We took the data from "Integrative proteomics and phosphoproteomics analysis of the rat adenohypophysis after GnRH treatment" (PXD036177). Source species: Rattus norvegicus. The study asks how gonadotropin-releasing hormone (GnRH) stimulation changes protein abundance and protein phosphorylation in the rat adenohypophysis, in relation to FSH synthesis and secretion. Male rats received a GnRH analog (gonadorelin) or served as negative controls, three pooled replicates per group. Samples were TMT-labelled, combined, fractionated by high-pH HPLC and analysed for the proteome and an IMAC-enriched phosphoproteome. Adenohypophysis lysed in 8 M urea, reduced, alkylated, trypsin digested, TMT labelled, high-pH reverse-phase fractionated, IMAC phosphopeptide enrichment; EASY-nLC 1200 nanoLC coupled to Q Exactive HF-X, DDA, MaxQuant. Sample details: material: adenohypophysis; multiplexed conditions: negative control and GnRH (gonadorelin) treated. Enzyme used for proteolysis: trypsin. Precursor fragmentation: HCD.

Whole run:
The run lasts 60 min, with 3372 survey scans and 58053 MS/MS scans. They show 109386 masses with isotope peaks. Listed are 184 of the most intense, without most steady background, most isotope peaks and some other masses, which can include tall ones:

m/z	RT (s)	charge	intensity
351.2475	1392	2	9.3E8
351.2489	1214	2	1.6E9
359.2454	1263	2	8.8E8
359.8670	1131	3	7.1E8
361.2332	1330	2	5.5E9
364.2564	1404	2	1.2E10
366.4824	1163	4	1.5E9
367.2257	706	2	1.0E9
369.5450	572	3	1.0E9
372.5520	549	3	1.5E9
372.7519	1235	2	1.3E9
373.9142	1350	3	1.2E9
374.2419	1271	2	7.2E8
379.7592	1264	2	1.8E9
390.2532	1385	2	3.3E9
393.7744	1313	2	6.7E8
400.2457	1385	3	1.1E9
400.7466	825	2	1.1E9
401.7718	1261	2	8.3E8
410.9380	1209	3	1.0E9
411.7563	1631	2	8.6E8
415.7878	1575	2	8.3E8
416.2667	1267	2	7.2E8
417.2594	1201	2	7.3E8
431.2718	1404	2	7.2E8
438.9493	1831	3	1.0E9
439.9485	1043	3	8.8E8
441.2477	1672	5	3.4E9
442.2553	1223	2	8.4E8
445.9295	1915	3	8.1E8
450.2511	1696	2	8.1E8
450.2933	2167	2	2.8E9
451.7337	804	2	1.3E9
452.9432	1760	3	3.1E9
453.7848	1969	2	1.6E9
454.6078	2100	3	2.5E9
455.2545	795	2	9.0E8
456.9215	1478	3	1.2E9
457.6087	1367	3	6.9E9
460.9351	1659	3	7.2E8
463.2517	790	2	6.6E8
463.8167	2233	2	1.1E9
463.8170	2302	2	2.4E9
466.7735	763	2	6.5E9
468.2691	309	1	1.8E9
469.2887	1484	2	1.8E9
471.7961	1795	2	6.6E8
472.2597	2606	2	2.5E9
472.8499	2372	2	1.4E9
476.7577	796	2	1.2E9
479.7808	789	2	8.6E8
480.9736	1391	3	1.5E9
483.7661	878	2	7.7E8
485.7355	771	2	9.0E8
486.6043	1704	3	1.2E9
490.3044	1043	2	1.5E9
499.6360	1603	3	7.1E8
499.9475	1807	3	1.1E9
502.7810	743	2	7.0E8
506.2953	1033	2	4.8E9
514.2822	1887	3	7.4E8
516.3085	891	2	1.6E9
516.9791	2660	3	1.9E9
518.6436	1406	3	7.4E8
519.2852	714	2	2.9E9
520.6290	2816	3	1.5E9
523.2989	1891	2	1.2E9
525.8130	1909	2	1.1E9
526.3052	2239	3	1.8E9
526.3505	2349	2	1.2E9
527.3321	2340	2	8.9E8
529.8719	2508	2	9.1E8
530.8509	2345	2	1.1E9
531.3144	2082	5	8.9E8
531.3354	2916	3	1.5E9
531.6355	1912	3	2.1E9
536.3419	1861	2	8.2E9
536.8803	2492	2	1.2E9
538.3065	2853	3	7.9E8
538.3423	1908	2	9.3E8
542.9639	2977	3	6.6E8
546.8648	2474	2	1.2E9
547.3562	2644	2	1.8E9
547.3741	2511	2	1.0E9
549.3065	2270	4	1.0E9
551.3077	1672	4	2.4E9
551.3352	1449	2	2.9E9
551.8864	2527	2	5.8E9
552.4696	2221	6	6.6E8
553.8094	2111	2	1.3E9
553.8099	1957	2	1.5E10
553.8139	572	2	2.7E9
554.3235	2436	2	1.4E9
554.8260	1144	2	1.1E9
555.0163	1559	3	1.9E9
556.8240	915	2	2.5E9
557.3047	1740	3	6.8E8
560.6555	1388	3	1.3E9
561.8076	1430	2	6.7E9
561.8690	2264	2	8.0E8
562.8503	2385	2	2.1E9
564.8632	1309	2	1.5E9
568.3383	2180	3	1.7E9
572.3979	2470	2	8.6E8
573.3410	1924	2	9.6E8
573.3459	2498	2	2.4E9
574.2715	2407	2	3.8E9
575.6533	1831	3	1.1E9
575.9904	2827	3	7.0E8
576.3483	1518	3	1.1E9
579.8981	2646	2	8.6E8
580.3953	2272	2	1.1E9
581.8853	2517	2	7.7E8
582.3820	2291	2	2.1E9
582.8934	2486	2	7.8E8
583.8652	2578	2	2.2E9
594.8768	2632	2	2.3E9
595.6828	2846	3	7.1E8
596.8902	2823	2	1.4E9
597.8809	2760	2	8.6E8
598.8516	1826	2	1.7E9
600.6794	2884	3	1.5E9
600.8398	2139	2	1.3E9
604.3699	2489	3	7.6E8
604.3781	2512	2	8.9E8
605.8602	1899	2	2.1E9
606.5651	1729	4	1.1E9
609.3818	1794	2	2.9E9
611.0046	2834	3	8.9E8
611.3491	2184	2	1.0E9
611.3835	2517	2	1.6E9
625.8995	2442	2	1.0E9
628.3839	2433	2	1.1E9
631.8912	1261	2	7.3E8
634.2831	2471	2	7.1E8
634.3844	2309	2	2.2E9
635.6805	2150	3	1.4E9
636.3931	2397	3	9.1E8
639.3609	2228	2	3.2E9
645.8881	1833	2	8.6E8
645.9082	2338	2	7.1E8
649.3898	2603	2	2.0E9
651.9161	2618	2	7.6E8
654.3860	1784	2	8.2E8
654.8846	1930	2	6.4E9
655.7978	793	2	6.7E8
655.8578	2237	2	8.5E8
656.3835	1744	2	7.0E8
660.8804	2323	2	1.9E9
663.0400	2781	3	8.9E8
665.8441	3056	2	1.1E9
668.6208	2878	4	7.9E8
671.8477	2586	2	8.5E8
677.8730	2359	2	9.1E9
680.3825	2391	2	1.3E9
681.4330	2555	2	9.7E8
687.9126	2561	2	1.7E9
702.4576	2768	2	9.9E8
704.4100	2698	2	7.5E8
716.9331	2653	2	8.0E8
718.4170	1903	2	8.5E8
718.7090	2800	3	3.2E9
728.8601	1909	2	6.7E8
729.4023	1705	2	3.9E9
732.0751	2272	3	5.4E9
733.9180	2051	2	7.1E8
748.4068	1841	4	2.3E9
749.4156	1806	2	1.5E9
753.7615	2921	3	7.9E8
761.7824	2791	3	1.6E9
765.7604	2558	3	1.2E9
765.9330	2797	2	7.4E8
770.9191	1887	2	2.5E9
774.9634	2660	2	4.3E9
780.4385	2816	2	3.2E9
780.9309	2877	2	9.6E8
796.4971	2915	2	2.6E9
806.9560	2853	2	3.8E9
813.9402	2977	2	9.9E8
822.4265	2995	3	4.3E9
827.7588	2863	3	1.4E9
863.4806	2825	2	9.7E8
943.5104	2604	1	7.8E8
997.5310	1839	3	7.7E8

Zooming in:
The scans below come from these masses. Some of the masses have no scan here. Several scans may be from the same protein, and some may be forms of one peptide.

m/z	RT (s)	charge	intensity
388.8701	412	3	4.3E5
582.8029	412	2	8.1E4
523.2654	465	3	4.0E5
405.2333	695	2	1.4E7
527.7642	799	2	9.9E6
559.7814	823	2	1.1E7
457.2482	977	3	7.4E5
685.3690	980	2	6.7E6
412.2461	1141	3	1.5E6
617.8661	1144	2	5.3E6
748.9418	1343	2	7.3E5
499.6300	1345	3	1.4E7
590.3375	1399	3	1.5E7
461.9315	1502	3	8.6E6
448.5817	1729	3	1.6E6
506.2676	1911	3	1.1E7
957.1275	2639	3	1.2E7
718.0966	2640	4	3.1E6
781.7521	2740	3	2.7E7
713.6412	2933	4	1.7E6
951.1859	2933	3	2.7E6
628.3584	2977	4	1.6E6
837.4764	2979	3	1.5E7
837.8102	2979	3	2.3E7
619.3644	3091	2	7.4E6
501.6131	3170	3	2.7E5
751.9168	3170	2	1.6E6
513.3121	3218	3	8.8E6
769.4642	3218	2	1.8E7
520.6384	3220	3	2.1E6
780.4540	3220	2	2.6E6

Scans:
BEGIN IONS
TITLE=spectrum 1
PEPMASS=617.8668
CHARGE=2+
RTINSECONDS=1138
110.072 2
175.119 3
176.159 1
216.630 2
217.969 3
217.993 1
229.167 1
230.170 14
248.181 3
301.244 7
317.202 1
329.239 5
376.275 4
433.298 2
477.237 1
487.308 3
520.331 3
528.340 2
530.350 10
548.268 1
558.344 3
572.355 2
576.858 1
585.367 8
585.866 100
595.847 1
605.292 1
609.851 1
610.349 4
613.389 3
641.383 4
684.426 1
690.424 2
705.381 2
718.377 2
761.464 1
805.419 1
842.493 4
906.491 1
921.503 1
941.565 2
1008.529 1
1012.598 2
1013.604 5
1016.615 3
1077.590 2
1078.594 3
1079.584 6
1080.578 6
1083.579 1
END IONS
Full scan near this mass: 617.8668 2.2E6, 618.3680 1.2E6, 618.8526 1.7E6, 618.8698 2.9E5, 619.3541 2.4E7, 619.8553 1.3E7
Assignments: y1 +K[+229.1629] at 376.275, y2 +G at 433.298, y3 +P at 530.350, y7 at 906.491, b1 +[+229.1629]-V at 329.239, b3 +GT at 487.308, b4 +A at 558.344, b5 +M[+15.9949] at 705.381, y4-CH4SO at 613.389, y5-CH4SO at 684.426, y7-CH4SO at 842.493, b5-CH4SO at 641.383, a1 at 301.244, parent-CH4SO(2+) at 585.866, tag ion at 230.170
Peptide: [+229.1629]-VGTAM[+15.9949]PGK[+229.1629] 99%
From: 1,4-alpha-glucan branching enzyme (Gbe1, A0A0G2JTB2)

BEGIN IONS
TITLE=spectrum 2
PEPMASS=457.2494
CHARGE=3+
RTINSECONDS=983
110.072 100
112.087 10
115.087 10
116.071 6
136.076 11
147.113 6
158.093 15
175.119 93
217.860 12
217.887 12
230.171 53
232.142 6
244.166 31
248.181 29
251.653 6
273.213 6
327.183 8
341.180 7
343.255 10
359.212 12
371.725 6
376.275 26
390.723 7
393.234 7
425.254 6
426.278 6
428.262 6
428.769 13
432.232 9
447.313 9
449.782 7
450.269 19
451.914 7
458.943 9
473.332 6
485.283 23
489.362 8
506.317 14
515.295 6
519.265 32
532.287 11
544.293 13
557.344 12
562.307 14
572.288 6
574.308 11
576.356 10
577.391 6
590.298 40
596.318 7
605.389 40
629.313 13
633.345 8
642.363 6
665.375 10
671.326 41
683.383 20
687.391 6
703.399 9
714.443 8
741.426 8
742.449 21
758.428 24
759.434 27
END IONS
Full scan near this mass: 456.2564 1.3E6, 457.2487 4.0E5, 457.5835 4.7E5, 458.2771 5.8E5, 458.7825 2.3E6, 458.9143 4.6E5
Assignments: y1 +R at 175.119, y4 +PVN at 485.283, y6 +PT at 683.383, y7(2+) +P at 390.723, b2 +[+229.1629]-SD at 432.232, b3 +S at 519.265, b4 +A at 590.298, y1-NH3 at 158.093, y6-H2O at 665.375, b4-H2O at 572.288, a4 at 562.307, imm(R-NH3) at 112.087, tag ion at 230.171
Peptide: [+229.1629]-SDSAPPTPVNR 98%
From: Ral GTPase-activating protein subunit beta (Ralgapb, P86410)

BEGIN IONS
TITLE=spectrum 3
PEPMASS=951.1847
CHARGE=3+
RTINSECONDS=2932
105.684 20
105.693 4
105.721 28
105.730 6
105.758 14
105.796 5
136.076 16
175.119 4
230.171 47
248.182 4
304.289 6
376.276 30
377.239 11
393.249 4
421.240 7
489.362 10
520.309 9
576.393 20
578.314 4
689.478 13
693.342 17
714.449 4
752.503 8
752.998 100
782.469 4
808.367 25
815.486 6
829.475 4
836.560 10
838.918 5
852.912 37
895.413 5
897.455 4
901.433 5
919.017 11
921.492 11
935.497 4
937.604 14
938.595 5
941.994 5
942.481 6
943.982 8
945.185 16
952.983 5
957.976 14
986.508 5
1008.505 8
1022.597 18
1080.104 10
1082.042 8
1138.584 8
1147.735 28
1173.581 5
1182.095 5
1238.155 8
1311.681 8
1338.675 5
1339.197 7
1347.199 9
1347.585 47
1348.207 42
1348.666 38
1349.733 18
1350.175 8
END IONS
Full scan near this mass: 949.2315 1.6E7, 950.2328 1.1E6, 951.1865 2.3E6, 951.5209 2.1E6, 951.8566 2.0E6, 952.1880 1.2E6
Assignments: y1 +K[+229.1629] at 376.276, y2 +L at 489.362, y3 +S at 576.393, y4 +L at 689.478, y6 +TF at 937.604, y8 +PI at 1147.735, y9(2+) +K[+229.1629] at 752.998, y14(2+) at 1022.597, y15(2+) +D at 1080.104, y18(2+) +SND at 1238.155, b1 +[+229.1629]-F at 377.239, b3 +SN at 578.314, b4 +D at 693.342, b5 +D at 808.367, b6 +S at 895.413, b11(2+) at 852.912, b12(2+) +P at 901.433, b13(2+) +I at 957.976, b14(2+) +T at 1008.505, b15(2+) +F at 1082.042, b16(2+) +L at 1138.584, b17(2+) +S at 1182.095, b17-NH3(2+) at 1173.581, parent-H2O(3+) at 945.185, imm(Y) at 136.076, tag ion at 230.171
Peptide: [+229.1629]-FSNDDSSSYDK[+229.1629]PITFLSLK[+229.1629] 99%
From: Ral GTPase-activating protein subunit beta (Ralgapb, P86410)

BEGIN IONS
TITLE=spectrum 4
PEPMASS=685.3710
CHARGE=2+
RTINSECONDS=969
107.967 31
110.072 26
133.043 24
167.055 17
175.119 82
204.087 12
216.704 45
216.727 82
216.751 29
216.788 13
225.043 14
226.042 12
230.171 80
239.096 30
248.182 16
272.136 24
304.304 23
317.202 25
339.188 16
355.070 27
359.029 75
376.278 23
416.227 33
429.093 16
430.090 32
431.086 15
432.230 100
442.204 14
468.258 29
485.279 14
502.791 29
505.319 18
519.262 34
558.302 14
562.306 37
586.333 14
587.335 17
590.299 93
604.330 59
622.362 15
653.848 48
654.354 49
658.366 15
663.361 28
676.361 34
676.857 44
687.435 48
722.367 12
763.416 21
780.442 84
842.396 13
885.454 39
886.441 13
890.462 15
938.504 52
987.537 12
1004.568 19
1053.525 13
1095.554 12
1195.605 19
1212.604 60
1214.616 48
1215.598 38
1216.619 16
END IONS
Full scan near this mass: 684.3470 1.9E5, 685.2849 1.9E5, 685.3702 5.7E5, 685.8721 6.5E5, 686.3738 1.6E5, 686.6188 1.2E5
Same neutral mass as scan 2, in a different charge state and at about the same time. The peaks in common include that scan's b2, b3, b4, y1 and y4.
Assignments: y1 +R at 175.119, y4 +PVN at 485.279, y5 +T at 586.333, y7 +PP at 780.442, y9 +SA at 938.504, y10 +D at 1053.525, b1 +[+229.1629]-S at 317.202, b2 +D at 432.230, b3 +S at 519.262, b4 +A at 590.299, b7 +PPT at 885.454, b10 +PVN at 1195.605, y2-NH3 at 272.136, y4-NH3 at 468.258, y7-NH3 at 763.416, a4 at 562.306, parent-H2O(2+) at 676.361, parent-NH3(2+) at 676.857, tag ion at 230.171
Peptide: [+229.1629]-SDSAPPTPVNR 99%
From: Ral GTPase-activating protein subunit beta (Ralgapb, P86410)

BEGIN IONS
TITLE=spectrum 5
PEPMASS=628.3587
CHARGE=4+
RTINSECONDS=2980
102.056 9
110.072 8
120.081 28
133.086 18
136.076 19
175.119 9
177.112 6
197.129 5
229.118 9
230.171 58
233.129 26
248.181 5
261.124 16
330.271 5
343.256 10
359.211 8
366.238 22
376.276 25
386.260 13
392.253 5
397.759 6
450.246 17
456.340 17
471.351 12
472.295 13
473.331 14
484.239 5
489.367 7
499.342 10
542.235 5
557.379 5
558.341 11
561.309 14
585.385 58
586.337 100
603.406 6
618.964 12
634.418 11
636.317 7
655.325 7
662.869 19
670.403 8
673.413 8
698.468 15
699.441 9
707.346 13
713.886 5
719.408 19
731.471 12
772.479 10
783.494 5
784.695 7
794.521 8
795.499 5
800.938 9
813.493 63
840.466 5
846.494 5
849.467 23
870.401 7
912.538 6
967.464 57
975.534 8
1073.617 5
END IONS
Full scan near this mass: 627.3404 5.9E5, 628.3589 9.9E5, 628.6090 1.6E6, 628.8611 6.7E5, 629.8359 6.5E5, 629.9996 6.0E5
Assignments: y1 +R at 175.119, y3 +FQ at 450.246, y5 +AD at 636.317, y6 +A at 707.346, y7 +Y at 870.401, y8 +P at 967.464, y8(2+) at 484.239, y9(2+) +K[+229.1629] at 662.869, y10(2+) +L at 719.408, y11(2+) +Y at 800.938, y12(2+) +P at 849.467, b1 +[+229.1629]-L at 343.256, b2 +L at 456.340, b3 +E at 585.385, b4 +I at 698.468, b5 +D at 813.493, b7 +PY at 1073.617, b9(2+) +LK[+229.1629] at 772.479, y12-H2O(2+) at 840.466, a3 at 557.379, int(ID) at 229.118, int(PY-CO) at 233.129, int(PY) at 261.124, int(LK[+229.1629]) at 471.351, int(YLK[+229.1629]) at 634.418, int(PYLK[+229.1629]) at 731.471, imm(E) at 102.056, imm(F) at 120.081, imm(Y) at 136.076, tag ion at 230.171
Peptide: [+229.1629]-LLEIDPYLK[+229.1629]PYAADFQR 99%
From: 1,4-alpha-glucan branching enzyme (Gbe1, A0A0G2JTB2)

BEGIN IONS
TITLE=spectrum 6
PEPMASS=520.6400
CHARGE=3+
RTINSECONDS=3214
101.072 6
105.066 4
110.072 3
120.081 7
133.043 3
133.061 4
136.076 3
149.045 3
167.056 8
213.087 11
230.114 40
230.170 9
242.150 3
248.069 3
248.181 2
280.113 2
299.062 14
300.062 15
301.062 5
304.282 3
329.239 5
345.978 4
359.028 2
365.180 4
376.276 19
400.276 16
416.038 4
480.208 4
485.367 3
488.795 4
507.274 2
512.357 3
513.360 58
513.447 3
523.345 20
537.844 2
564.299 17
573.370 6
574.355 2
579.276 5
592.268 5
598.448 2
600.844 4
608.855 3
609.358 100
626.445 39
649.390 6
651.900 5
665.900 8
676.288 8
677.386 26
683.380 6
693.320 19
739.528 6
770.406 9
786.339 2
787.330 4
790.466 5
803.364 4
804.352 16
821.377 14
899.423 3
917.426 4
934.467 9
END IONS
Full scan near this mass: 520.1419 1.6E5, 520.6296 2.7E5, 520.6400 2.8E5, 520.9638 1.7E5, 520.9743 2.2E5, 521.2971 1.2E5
Assignments: y1 +N at 133.061, y2 +P at 230.114, y4 +D[+21.9819]L at 480.208, y5 +V at 579.276, y6 +N at 693.320, y7 +Q at 821.377, y8 +L at 934.467, b1 +[+229.1629]-V at 329.239, b2 +A at 400.276, b3 +L at 513.360, b4 +I at 626.445, b5 +L at 739.528, y2-NH3 at 213.087, y6-NH3 at 676.288, y7-H2O at 803.364, y7-NH3 at 804.352, a3 at 485.367, a4 at 598.448, int(LQ) at 242.150, imm(Q) at 101.072, tag ion at 230.170
Peptide: [+229.1629]-VALILQNVDLPN with a sodium ion in place of a proton (+21.982 Da); the site is not settled 90%
From: 1,4-alpha-glucan branching enzyme (Gbe1, A0A0G2JTB2)

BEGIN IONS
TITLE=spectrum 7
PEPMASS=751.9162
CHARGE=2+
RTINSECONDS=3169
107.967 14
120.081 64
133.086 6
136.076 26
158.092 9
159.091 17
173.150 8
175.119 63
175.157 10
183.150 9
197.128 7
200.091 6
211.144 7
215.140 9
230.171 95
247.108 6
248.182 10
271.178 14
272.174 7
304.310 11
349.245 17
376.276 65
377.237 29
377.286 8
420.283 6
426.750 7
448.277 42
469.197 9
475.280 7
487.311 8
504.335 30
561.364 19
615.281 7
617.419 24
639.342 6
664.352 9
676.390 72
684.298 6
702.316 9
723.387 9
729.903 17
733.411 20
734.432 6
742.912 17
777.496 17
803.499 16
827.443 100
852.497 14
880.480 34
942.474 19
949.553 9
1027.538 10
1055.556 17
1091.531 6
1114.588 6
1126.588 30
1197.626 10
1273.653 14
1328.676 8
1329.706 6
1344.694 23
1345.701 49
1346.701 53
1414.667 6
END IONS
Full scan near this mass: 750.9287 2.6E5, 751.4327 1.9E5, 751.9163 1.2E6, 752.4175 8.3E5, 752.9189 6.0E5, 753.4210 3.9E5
Assignments: y1 +R at 175.119, y7 at 827.443, y8 +D at 942.474, y9 +L at 1055.556, y10 +A at 1126.588, b1 +[+229.1629]-F at 377.237, b2 +A at 448.277, b3 +L at 561.364, b4 +D at 676.390, b5 +G at 733.411, b6 +F at 880.480, b8 +FS at 1114.588, y1-NH3 at 158.092, y2-NH3 at 271.178, b9-H2O at 1197.626, a1 at 349.245, a2 at 420.283, parent-H2O(2+) at 742.912, int(TI-H2O) at 197.128, int(TI) at 215.140, imm(F) at 120.081, tag ion at 230.171
Peptide: [+229.1629]-FALDGFFSTIR 99%
From: 11-beta-hydroxysteroid dehydrogenase 1 (Hsd11b1, P16232)

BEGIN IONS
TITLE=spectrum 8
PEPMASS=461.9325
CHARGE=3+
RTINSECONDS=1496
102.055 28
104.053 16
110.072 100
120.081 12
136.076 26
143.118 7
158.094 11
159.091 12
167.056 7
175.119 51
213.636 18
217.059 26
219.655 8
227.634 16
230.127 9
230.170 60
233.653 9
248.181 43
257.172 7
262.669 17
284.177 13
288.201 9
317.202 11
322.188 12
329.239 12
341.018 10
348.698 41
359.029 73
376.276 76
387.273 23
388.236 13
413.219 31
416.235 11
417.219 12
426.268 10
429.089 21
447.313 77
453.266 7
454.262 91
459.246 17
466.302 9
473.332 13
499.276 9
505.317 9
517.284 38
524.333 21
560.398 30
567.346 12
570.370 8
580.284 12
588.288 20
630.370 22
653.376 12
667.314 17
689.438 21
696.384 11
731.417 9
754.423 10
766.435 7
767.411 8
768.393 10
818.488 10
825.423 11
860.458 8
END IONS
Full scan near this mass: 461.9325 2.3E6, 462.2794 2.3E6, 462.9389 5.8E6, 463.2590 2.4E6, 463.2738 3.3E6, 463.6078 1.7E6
Assignments: y1 +R at 175.119, y2 +I at 288.201, y3 +V at 387.273, y4 +H at 524.333, y4(2+) at 262.669, y5 +E at 653.376, y6 +T at 754.423, b2 +[+229.1629]-DA at 416.235, b3 +T at 517.284, b4 +L at 630.370, b5 +T at 731.417, b6 +E at 860.458, y1-NH3 at 158.094, b3-H2O at 499.276, a1 at 317.202, a2 at 388.236, imm(E) at 102.055, imm(H) at 110.072, tag ion at 230.170
Peptide: [+229.1629]-DATLTEHVIR 99%
From: Serine/threonine-protein phosphatase 2A 56 kDa regulatory subunit beta isoform (Ppp2r5b, Q80W83)

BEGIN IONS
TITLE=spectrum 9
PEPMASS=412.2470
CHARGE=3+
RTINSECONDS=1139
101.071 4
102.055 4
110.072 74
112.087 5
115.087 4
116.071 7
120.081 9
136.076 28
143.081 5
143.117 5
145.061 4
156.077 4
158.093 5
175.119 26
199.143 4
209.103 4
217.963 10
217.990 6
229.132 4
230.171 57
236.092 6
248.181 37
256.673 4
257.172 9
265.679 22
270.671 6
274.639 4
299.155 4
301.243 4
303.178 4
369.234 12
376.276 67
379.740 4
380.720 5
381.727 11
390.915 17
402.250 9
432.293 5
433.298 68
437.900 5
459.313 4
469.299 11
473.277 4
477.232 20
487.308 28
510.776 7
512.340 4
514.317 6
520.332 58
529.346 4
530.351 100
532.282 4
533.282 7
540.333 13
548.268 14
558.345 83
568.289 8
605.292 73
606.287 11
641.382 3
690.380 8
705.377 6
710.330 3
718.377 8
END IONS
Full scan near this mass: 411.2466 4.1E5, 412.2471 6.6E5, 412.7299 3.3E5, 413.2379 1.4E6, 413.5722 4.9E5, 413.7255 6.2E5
Same neutral mass as scan 1, in a different charge state and at about the same time. Shared peaks include that scan's b3, b4, b5, y1, y2 and y3.
Assignments: y1 +K[+229.1629] at 376.276, y2 +G at 433.298, y3 +P at 530.351, y3(2+) at 265.679, b3 +[+229.1629]-VGT at 487.308, b4 +A at 558.345, b5 +M[+15.9949] at 705.377, y3-H2O at 512.340, b3-H2O at 469.299, b4-H2O at 540.333, b5-CH4SO at 641.382, a1 at 301.243, a3 at 459.313, parent-CH4SO(3+) at 390.915, tag ion at 230.171
Peptide: [+229.1629]-VGTAM[+15.9949]PGK[+229.1629] 99%
From: 1,4-alpha-glucan branching enzyme (Gbe1, A0A0G2JTB2)
Another precursor seems to contribute: [+229.1629]-SC[+57.0215]AGISGK[+229.1629] [z=3] - b2 at 477.232, y3 at 520.332, b3 at 548.268, b4 at 605.292, b5 at 718.377

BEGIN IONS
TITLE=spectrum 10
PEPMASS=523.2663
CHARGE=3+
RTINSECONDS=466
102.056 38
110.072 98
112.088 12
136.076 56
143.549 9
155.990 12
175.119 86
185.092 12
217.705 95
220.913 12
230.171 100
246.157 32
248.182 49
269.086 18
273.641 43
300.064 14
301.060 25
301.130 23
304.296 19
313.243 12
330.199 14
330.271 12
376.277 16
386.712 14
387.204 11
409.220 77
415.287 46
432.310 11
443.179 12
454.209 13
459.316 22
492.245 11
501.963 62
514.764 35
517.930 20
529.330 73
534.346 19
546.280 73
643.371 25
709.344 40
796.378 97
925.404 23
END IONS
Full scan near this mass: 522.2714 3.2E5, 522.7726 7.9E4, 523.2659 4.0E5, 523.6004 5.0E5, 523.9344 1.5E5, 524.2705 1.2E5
Assignments: y1 +R at 175.119, y2 +A at 246.157, y3 +Y at 409.220, y4 +H at 546.280, y4(2+) at 273.641, y5 +Y at 709.344, y6 +S at 796.378, b2 +K[+229.1629]G at 415.287, b3 +N at 529.330, b4 +N at 643.371, b5(2+) +E at 386.712, y7-H2O(2+) at 454.209, a1 at 330.271, int(YH) at 301.130, imm(E) at 102.056, imm(H) at 110.072, imm(R-NH3) at 112.088, imm(Y) at 136.076, tag ion at 230.171
Peptide: K[+229.1629]GNNESYHYAR 99%
From: 1,4-alpha-glucan branching enzyme (Gbe1, A0A0G2JTB2)

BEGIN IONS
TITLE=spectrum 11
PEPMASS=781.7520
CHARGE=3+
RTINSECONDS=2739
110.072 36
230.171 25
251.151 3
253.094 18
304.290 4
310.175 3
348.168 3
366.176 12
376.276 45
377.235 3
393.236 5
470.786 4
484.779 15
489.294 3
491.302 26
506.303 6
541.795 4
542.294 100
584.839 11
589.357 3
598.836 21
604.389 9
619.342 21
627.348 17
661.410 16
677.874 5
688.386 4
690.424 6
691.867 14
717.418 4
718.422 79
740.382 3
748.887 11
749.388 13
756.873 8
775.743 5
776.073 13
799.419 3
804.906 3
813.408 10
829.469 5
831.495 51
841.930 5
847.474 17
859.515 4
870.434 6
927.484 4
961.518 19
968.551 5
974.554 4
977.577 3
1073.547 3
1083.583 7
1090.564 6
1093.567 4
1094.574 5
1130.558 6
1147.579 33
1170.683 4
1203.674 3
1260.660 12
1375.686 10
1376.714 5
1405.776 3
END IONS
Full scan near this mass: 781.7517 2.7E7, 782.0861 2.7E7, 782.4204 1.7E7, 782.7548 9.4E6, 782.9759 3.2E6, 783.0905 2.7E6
Assignments: y1 +K[+229.1629] at 376.276, y2 +D at 491.302, y3 +I at 604.389, y4 +G at 661.410, y6 +EG at 847.474, y7 +N at 961.518, y8 +E at 1090.564, y9 +G at 1147.579, y10 +I at 1260.660, y11 +D at 1375.686, y12(2+) +H at 756.873, b1 +[+229.1629]-F at 377.235, b3 +NQ at 619.342, b5 +VL at 831.495, b6 +H at 968.551, b6(2+) at 484.779, b7 +D at 1083.583, b7(2+) at 542.294, b8(2+) +I at 598.836, b9(2+) +G at 627.348, b10(2+) +E at 691.867, b11(2+) +N at 748.887, b12(2+) +E at 813.408, b13(2+) +G at 841.930, b14(2+) +G at 870.434, y6-H2O at 829.469, y8-NH3 at 1073.547, y9-NH3 at 1130.558, b11-NH3(2+) at 740.382, b12-NH3(2+) at 804.906, parent-H2O(3+) at 775.743, parent-NH3(3+) at 776.073, int(LH) at 251.151, int(HD) at 253.094, int(LHD) at 366.176, imm(H) at 110.072, tag ion at 230.171, b11(2+) 13C at 749.388
Peptide: [+229.1629]-FNQVLHDIGENEGGIDK[+229.1629] 99%
From: 1,4-alpha-glucan branching enzyme (Gbe1, A0A0G2JTB2)

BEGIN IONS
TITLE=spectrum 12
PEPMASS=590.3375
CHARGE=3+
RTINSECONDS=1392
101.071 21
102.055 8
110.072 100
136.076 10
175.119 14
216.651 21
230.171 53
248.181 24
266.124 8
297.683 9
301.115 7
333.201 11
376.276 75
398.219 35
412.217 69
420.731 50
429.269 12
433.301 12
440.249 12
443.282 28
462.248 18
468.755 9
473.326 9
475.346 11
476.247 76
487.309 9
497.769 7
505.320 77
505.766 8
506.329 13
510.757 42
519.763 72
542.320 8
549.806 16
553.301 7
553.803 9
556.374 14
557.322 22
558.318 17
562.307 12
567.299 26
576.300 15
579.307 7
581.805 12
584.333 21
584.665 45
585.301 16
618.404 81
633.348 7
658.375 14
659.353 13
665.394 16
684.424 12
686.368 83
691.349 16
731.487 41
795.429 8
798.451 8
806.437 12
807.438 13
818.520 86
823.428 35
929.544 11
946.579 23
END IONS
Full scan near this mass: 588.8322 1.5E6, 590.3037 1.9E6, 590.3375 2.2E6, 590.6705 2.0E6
Assignments: y1 +K[+229.1629] at 376.276, y2 +E at 505.320, y3 +L at 618.404, y4 +L at 731.487, y5 +S at 818.520, y6 +Q at 946.579, y7(2+) +H at 542.320, b2 +[+229.1629]-AQ at 429.269, b3 +Q at 557.322, b4 +E at 686.368, b5 +H at 823.428, b5(2+) at 412.217, b6(2+) +Q at 476.247, b7(2+) +S at 519.763, b8(2+) +L at 576.300, y2-H2O at 487.309, y6-NH3 at 929.544, b7-H2O(2+) at 510.757, b8-H2O(2+) at 567.299, a4 at 658.375, a5 at 795.429, parent-H2O(3+) at 584.333, parent-NH3(3+) at 584.665, int(HQ) at 266.124, imm(Q) at 101.071, imm(E) at 102.055, imm(H) at 110.072, tag ion at 230.171
Peptide: [+229.1629]-AQQEHQSLLEK[+229.1629] 99%
From: Kinesin-like protein (Kif3a, A0A8I6AP89)

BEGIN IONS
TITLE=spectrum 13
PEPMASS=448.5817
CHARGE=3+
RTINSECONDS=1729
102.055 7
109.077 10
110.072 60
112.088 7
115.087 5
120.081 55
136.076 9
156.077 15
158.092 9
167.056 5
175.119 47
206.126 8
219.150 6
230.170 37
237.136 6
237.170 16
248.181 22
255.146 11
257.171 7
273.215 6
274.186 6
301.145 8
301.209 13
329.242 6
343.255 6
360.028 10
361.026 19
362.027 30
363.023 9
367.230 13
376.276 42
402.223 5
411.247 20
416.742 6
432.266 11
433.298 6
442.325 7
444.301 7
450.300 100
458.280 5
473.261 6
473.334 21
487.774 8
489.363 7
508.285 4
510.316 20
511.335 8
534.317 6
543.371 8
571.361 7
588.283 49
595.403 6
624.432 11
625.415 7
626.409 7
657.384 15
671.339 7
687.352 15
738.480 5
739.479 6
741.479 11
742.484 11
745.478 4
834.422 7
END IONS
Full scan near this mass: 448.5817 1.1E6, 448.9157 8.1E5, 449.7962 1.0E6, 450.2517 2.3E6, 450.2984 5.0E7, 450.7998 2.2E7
Assignments: y1 +R at 175.119, y2 +V at 274.186, y3 +H at 411.247, y3(2+) at 206.126, y4 +V at 510.316, y5 +F at 657.384, b2 +[+229.1629]-GD at 402.223, b3 +A at 473.261, b4 +D at 588.283, b5 +V at 687.352, b6 +F at 834.422, y1-NH3 at 158.092, imm(H) at 110.072, imm(R-NH3) at 112.088, imm(F) at 120.081, tag ion at 230.170
Peptide: [+229.1629]-GDADVFVHVR 99%
From: Hexosyltransferase (B3gnt9, A0ABK0L351)

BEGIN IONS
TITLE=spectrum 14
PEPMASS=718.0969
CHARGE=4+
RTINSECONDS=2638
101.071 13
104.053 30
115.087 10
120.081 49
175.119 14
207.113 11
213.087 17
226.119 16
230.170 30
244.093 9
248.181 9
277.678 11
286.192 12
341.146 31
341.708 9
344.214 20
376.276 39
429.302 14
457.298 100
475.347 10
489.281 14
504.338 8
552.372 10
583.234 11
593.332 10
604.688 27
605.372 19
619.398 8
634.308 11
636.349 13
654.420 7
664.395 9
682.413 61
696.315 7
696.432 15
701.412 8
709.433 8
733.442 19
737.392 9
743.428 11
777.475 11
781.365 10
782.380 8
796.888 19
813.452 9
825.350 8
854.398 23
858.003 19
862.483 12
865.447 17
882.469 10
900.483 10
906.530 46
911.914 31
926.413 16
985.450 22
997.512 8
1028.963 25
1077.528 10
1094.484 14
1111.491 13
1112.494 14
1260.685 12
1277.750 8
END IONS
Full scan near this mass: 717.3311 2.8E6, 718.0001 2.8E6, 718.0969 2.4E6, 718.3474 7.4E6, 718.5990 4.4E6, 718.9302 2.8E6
Assignments: y1 +R at 175.119, y4 +SLN at 489.281, y5 +F at 636.349, y6 +T at 737.392, y7 +Q at 865.447, y9 +PD at 1077.528, y13(2+) at 796.888, y14(2+) +D at 854.398, y15(2+) +D at 911.914, y16(2+) +F at 985.450, y17(2+) +S at 1028.963, y18(2+) +M at 1094.484, b1 +[+229.1629]-N at 344.214, b2 +I at 457.298, b4 +PQ at 682.413, b5 +M at 813.452, b6 +S at 900.483, b4-H2O at 664.395, b6-H2O at 882.469, a2 at 429.302, int(PD) at 213.087, int(PQ) at 226.119, int(DQ) at 244.093, int(PDQ) at 341.146, imm(Q) at 101.071, imm(M) at 104.053, imm(F) at 120.081, tag ion at 230.170
Peptide: [+229.1629]-NIPQMSFDDTEREPDQTFSLNR 99%
From: PITH domain-containing protein 1 (Pithd1, A0A8I6AJ04)

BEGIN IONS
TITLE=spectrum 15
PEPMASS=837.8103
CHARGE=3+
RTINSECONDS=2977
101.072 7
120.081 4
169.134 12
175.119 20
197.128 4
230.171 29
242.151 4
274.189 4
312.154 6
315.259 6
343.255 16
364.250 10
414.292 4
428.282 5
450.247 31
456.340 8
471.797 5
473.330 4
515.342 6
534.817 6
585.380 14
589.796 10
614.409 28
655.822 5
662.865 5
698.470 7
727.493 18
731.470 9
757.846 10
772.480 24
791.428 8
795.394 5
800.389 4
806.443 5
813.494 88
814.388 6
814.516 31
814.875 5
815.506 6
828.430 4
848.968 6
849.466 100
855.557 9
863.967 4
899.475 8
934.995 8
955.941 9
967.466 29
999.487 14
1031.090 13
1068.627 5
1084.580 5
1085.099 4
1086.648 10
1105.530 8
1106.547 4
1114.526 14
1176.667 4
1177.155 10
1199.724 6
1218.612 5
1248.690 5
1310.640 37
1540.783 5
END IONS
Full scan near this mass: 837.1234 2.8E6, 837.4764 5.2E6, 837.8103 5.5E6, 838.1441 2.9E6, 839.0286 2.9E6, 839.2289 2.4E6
Assignments: y1 +R at 175.119, y3 +FQ at 450.247, y8 at 967.466, y9(2+) +K[+229.1629] at 662.865, y12(2+) +PYL at 849.466, y16(2+) at 1084.580, b1 +[+229.1629]-L at 343.255, b2 +L at 456.340, b3 +E at 585.380, b4 +I at 698.470, b5 +D at 813.494, b9(2+) at 772.480, b14(2+) at 1031.090, a1 at 315.259, int(PYLK[+229.1629]) at 731.470, imm(Q) at 101.072, imm(F) at 120.081, tag ion at 230.171
Peptide: [+229.1629]-LLEIDPYLK[+229.1629]PYAADFQR with an M+1 precursor 99%
From: 1,4-alpha-glucan branching enzyme (Gbe1, A0A0G2JTB2)

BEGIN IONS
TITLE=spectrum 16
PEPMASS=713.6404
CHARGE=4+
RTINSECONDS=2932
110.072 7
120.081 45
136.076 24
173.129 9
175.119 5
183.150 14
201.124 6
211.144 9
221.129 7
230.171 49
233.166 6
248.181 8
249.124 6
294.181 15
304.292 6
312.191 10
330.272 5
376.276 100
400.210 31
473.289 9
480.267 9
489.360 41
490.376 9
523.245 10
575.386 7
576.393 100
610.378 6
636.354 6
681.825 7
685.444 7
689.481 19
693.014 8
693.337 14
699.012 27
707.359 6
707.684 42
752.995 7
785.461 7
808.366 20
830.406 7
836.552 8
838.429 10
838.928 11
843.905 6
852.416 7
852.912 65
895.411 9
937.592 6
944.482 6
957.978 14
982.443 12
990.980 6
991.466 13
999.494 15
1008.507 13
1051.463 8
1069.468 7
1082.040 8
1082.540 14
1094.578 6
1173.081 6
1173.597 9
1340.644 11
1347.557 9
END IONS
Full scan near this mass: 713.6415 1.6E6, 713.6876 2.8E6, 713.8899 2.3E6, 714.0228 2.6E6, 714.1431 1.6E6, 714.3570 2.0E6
The same neutral mass as scan 3, at another charge and at about the same time. Recurring here: that scan's b14(2+), b15(2+), y1, y2, y3, y4, y6 and y9(2+).
Assignments: y1 +K[+229.1629] at 376.276, y2 +L at 489.360, y3 +S at 576.393, y4 +L at 689.481, y5 +F at 836.552, y6 +T at 937.592, y9(2+) +K[+229.1629]PI at 752.995, b4 at 693.337, b5 +D at 808.366, b6 +S at 895.411, b7 +S at 982.443, b8 +S at 1069.468, b10 +YD at 1347.557, b11(2+) +K[+229.1629] at 852.912, b13(2+) +PI at 957.978, b14(2+) +T at 1008.507, b15(2+) +F at 1082.040, b8-H2O at 1051.463, b11-H2O(2+) at 843.905, b14-H2O(2+) at 999.494, b17-H2O(2+) at 1173.081, b17-NH3(2+) at 1173.597, int(LS-CO) at 173.129, int(PI-CO) at 183.150, int(LS) at 201.124, int(PI) at 211.144, int(TF-CO) at 221.129, int(TF) at 249.124, int(PIT-H2O) at 294.181, int(PIT) at 312.191, int(YDK[+229.1629]) at 636.354, imm(F) at 120.081, imm(Y) at 136.076, tag ion at 230.171, b15(2+) 13C at 1082.540
Peptide: [+229.1629]-FSNDDSSSYDK[+229.1629]PITFLSLK[+229.1629] 99%
From: Ral GTPase-activating protein subunit beta (Ralgapb, P86410)

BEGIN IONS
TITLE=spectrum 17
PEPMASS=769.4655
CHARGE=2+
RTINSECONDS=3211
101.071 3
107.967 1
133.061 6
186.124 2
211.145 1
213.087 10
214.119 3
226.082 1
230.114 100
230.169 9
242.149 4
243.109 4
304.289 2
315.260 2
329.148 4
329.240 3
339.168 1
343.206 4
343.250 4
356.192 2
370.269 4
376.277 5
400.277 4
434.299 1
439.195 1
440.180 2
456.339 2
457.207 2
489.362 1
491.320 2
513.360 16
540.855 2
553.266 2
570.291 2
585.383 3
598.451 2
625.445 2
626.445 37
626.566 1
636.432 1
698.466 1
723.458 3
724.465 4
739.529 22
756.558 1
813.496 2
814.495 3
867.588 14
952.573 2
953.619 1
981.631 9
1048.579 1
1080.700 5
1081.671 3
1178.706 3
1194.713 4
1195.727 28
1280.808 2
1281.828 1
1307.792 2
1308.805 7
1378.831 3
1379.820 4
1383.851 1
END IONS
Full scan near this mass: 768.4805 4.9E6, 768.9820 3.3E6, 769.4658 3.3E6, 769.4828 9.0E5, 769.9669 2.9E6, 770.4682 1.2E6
Compared with scan 6, the neutral mass is about 21.98 Da lighter. Recurring here: scan 6's b1, b2, b3, b4, b5, y1 and y2.
Assignments: y1 +N at 133.061, y2 +P at 230.114, b1 +[+229.1629]-V at 329.240, b2 +A at 400.277, b3 +L at 513.360, b4 +I at 626.445, b5 +L at 739.529, b6 +Q at 867.588, b7 +N at 981.631, b8 +V at 1080.700, b9 +D at 1195.727, b10 +L at 1308.805, y2-NH3 at 213.087, b9-NH3 at 1178.706, a4 at 598.451, a10 at 1280.808, int(NV-CO) at 186.124, int(LP) at 211.145, int(NV) at 214.119, int(LQ) at 242.149, int(QN) at 243.109, int(NVD) at 329.148, int(LQN) at 356.192, int(QNVD) at 457.207, imm(Q) at 101.071, tag ion at 230.169
Peptide: [+229.1629]-VALILQNVDLPN 99%
From: 1,4-alpha-glucan branching enzyme (Gbe1, A0A0G2JTB2)
Another precursor seems to contribute: [+229.1629]-LLELDSFLK[+229.1629] [z=2] - y1 at 376.277, b2 at 456.339, y2 at 489.362, b3 at 585.383, y3 at 636.432, b4 at 698.466, y4 at 723.458, b5 at 813.496

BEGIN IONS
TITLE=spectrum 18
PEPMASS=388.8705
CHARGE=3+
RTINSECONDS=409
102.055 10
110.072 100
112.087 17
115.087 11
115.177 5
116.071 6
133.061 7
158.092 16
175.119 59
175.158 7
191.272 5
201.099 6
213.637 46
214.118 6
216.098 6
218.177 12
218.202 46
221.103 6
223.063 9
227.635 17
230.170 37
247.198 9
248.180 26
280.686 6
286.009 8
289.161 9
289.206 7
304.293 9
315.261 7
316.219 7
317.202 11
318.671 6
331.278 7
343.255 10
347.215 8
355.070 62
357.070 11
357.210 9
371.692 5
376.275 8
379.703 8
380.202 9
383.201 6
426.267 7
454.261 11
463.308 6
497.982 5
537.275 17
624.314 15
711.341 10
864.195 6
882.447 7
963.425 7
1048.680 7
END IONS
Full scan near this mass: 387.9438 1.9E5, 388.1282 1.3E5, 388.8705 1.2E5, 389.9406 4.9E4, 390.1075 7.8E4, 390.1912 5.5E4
Assignments: y1 +R at 175.119, y4 +SQF at 537.275, y5 +S at 624.314, y6 +S at 711.341, b1 +[+229.1629]-S at 317.202, b2 +H at 454.261, b2(2+) at 227.635, y1-NH3 at 158.092, a1 at 289.206, a2 at 426.267, imm(H) at 110.072, imm(R-NH3) at 112.087, tag ion at 230.170
Peptide: [+229.1629]-SHSSSQFR 98%
From: Serine/threonine-protein phosphatase 2A 56 kDa regulatory subunit beta isoform (Ppp2r5b, Q80W83)

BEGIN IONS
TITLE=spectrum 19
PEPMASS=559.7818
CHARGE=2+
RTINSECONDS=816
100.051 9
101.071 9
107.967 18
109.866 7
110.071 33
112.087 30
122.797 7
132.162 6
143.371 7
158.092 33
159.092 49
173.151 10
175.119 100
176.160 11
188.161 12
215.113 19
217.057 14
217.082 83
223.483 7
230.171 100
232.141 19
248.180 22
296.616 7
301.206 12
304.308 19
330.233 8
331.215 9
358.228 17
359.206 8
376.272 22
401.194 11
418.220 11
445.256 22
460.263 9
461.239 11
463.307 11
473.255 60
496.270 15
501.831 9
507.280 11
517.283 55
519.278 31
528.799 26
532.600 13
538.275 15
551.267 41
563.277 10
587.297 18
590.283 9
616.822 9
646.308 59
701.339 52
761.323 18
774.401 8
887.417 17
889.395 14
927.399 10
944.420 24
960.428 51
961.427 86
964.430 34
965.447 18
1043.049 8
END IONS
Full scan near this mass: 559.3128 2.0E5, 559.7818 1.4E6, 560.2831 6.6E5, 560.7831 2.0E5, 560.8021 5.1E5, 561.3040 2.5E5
Assignments: y1 +R at 175.119, y2 +G at 232.141, y3 +W at 418.220, y5 +NN at 646.308, y6 +D at 761.323, b1 +[+229.1629]-Q at 358.228, b2 +D at 473.255, b3 +N at 587.297, b4 +N at 701.339, b5 +W at 887.417, y1-NH3 at 158.092, y2-NH3 at 215.113, y3-NH3 at 401.194, a1 at 330.233, a2 at 445.256, parent-NH3(2+) at 551.267, imm(Q) at 101.071, imm(R-NH3) at 112.087, imm(W) at 159.092, tag ion at 230.171
Peptide: [+229.1629]-QDNNWGR 99%
From: Galectin-3 (Lgals3, P08699)

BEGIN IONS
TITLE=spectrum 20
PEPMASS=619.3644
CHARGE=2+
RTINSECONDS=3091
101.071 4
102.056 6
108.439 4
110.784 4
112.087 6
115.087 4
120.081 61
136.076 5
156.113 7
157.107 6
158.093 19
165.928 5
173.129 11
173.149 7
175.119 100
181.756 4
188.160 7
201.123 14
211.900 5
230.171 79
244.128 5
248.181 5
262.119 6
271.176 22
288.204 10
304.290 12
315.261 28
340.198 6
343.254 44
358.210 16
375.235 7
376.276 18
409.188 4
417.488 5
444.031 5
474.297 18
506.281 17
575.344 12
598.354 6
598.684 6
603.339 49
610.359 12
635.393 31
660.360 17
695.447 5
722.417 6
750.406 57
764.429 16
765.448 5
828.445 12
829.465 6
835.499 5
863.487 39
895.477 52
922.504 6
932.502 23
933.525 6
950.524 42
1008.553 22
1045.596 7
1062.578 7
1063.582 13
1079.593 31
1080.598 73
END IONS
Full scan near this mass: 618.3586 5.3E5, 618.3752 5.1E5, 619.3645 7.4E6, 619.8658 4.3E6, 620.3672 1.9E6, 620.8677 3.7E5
Assignments: y1 +R at 175.119, y2 +L at 288.204, y3 +S at 375.235, y5 +FL at 635.393, y6 +E at 764.429, y7 +M at 895.477, b1 +[+229.1629]-I at 343.254, b2 +M at 474.297, b3 +E at 603.339, b4 +F at 750.406, b5 +L at 863.487, b6 +S at 950.524, y1-H2O at 157.107, y1-NH3 at 158.093, y2-NH3 at 271.176, y3-NH3 at 358.210, b6-H2O at 932.502, b7-H2O at 1045.596, a1 at 315.261, a3 at 575.344, a4 at 722.417, a5 at 835.499, parent-H2O(2+) at 610.359, int(LS-CO) at 173.129, int(LS) at 201.123, imm(E) at 102.056, imm(R-NH3) at 112.087, imm(F) at 120.081, tag ion at 230.171
Peptide: [+229.1629]-IMEFLSLR 99%
From: 11-beta-hydroxysteroid dehydrogenase 1 (Hsd11b1, P16232)

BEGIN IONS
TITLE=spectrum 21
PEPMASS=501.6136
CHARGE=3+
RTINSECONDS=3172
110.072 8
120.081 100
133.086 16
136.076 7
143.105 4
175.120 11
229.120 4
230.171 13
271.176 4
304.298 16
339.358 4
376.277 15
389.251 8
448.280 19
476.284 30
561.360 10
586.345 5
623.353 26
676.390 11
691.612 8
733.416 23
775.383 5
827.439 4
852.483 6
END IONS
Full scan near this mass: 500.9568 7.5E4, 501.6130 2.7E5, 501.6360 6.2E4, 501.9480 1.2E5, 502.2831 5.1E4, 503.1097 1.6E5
The same neutral mass as scan 7, in a different charge state and at about the same time. The peaks in common include scan 7's b2, b3, b4, b5, y1 and y7.
Assignments: y1 +R at 175.120, y3 +TI at 389.251, y4 +S at 476.284, y5 +F at 623.353, y7 +GF at 827.439, b2 +[+229.1629]-FA at 448.280, b3 +L at 561.360, b4 +D at 676.390, b5 +G at 733.416, y2-NH3 at 271.176, int(LD) at 229.120, imm(F) at 120.081, tag ion at 230.171
Peptide: [+229.1629]-FALDGFFSTIR 99%
From: 11-beta-hydroxysteroid dehydrogenase 1 (Hsd11b1, P16232)

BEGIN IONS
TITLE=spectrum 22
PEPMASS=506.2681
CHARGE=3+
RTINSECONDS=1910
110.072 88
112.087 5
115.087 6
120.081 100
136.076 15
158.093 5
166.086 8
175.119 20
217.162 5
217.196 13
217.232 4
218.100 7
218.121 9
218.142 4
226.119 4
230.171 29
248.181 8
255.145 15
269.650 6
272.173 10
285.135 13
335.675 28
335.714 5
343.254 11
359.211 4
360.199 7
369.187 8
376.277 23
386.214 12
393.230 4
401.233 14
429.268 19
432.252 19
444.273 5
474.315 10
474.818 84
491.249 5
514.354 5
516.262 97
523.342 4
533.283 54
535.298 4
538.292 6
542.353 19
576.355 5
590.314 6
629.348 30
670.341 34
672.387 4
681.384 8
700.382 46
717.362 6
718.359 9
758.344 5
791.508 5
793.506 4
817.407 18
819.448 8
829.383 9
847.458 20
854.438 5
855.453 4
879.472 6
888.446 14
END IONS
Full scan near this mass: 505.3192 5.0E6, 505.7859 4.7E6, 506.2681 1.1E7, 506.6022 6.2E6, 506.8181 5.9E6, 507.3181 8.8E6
Assignments: y1 +R at 175.119, y2 +P at 272.173, y3 +N at 386.214, y4 +F at 533.283, y5 +H at 670.341, y5(2+) at 335.675, y6 +F at 817.407, y7 +A at 888.446, b2 +[+229.1629]-GN at 401.233, b3 +D at 516.262, b4 +I at 629.348, b5 +A at 700.382, b6 +F at 847.458, y1-NH3 at 158.093, y2-NH3 at 255.145, y3-NH3 at 369.187, a5 at 672.387, int(FH) at 285.135, imm(H) at 110.072, imm(R-NH3) at 112.087, imm(F) at 120.081, tag ion at 230.171
Peptide: [+229.1629]-GNDIAFHFNPR 99%
From: Galectin-3 (Lgals3, P08699) (or a close relative)

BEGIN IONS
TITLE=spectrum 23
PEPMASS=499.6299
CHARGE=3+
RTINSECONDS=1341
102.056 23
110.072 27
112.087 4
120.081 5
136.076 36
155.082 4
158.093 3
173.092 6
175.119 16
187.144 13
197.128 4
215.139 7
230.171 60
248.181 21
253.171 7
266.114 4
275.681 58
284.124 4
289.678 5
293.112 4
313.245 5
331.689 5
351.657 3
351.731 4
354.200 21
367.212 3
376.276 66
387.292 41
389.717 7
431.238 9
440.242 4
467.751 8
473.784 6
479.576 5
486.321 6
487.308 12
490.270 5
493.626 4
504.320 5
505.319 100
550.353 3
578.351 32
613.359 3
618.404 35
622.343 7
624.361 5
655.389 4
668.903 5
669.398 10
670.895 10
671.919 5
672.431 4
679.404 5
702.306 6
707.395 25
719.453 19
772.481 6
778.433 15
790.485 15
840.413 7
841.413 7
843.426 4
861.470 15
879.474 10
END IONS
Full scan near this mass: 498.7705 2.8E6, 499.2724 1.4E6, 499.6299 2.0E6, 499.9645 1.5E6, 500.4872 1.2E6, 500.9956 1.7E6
Assignments: y1 +K[+229.1629] at 376.276, y2 +E at 505.319, y3 +I at 618.404, b6 at 879.474, y2-H2O at 487.308, b6-H2O at 861.470, parent-H2O(3+) at 493.626, imm(E) at 102.056, imm(Y) at 136.076, tag ion at 230.171
Peptide: [+229.1629]-GTYLQSIEK[+229.1629] 95%
From: Kelch-like 23 (Drosophila) (Predicted) (Klhl23, A6HM17)

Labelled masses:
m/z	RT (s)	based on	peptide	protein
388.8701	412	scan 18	[+229.1629]-SHSSSQFR	Ppp2r5b
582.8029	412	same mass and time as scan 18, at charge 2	[+229.1629]-SHSSSQFR	Ppp2r5b
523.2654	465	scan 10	K[+229.1629]GNNESYHYAR	Gbe1
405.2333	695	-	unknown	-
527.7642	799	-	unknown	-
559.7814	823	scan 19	[+229.1629]-QDNNWGR	Lgals3
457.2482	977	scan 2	[+229.1629]-SDSAPPTPVNR	Ralgapb
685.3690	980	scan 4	[+229.1629]-SDSAPPTPVNR	Ralgapb
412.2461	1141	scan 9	[+229.1629]-VGTAM[+15.9949]PGK[+229.1629]	Gbe1
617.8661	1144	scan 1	[+229.1629]-VGTAM[+15.9949]PGK[+229.1629]	Gbe1
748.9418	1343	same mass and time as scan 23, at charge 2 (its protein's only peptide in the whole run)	[+229.1629]-GTYLQSIEK[+229.1629]	Klhl23 (rests on one peptide)
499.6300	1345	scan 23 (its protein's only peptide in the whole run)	[+229.1629]-GTYLQSIEK[+229.1629]	Klhl23 (rests on one peptide)
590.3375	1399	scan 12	[+229.1629]-AQQEHQSLLEK[+229.1629]	Kif3a
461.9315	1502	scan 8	[+229.1629]-DATLTEHVIR	Ppp2r5b
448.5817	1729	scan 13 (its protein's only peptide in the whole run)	[+229.1629]-GDADVFVHVR	B3gnt9 (rests on one peptide)
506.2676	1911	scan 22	[+229.1629]-GNDIAFHFNPR	Lgals3 (or a close relative)
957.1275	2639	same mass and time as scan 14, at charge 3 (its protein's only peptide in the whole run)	[+229.1629]-NIPQMSFDDTEREPDQTFSLNR	Pithd1 (rests on one peptide)
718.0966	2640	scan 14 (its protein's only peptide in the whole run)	[+229.1629]-NIPQMSFDDTEREPDQTFSLNR	Pithd1 (rests on one peptide)
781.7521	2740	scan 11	[+229.1629]-FNQVLHDIGENEGGIDK[+229.1629]	Gbe1
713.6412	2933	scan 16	[+229.1629]-FSNDDSSSYDK[+229.1629]PITFLSLK[+229.1629]	Ralgapb
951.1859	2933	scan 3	[+229.1629]-FSNDDSSSYDK[+229.1629]PITFLSLK[+229.1629]	Ralgapb
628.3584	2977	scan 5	[+229.1629]-LLEIDPYLK[+229.1629]PYAADFQR	Gbe1
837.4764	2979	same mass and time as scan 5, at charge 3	[+229.1629]-LLEIDPYLK[+229.1629]PYAADFQR	Gbe1
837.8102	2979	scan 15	[+229.1629]-LLEIDPYLK[+229.1629]PYAADFQR with an M+1 precursor	Gbe1
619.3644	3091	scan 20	[+229.1629]-IMEFLSLR	Hsd11b1
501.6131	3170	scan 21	[+229.1629]-FALDGFFSTIR	Hsd11b1
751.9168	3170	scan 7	[+229.1629]-FALDGFFSTIR	Hsd11b1
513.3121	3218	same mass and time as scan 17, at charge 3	[+229.1629]-VALILQNVDLPN	Gbe1
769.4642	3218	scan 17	[+229.1629]-VALILQNVDLPN	Gbe1
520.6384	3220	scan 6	[+229.1629]-VALILQNVDLPN with a sodium ion in place of a proton (+21.982 Da) (unlocalised)	Gbe1
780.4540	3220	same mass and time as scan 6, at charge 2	[+229.1629]-VALILQNVDLPN with a sodium ion in place of a proton (+21.982 Da); the site is not settled	Gbe1

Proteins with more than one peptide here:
- Scans 1, 5, 6, 9, 10, 11, 15 and 17: 5 peptides of 1,4-alpha-glucan branching enzyme (Gbe1, A0A0G2JTB2). These scans cover residues 31-47, 52-68, 579-589, 663-670 and 716-727 of its 727 residues.
- Scans 2, 3, 4 and 16: 2 peptides of Ral GTPase-activating protein subunit beta (Ralgapb, P86410). These scans cover residues 357-367 and 631-649 of its 1484 residues.
- Scans 7, 20 and 21: 2 peptides of 11-beta-hydroxysteroid dehydrogenase 1 (Hsd11b1, P16232). These scans cover residues 184-194 and 271-278 of its 288 residues.
- Scans 8 and 18: 2 peptides of Serine/threonine-protein phosphatase 2A 56 kDa regulatory subunit beta isoform (Ppp2r5b, Q80W83). These scans cover residues 44-51 and 309-318 of its 497 residues.
- Scans 19 and 22: 2 peptides of Galectin-3 (Lgals3, P08699). These scans cover residues 164-174 and 189-195 of its 262 residues. 1 of the peptides could also come from a close relative.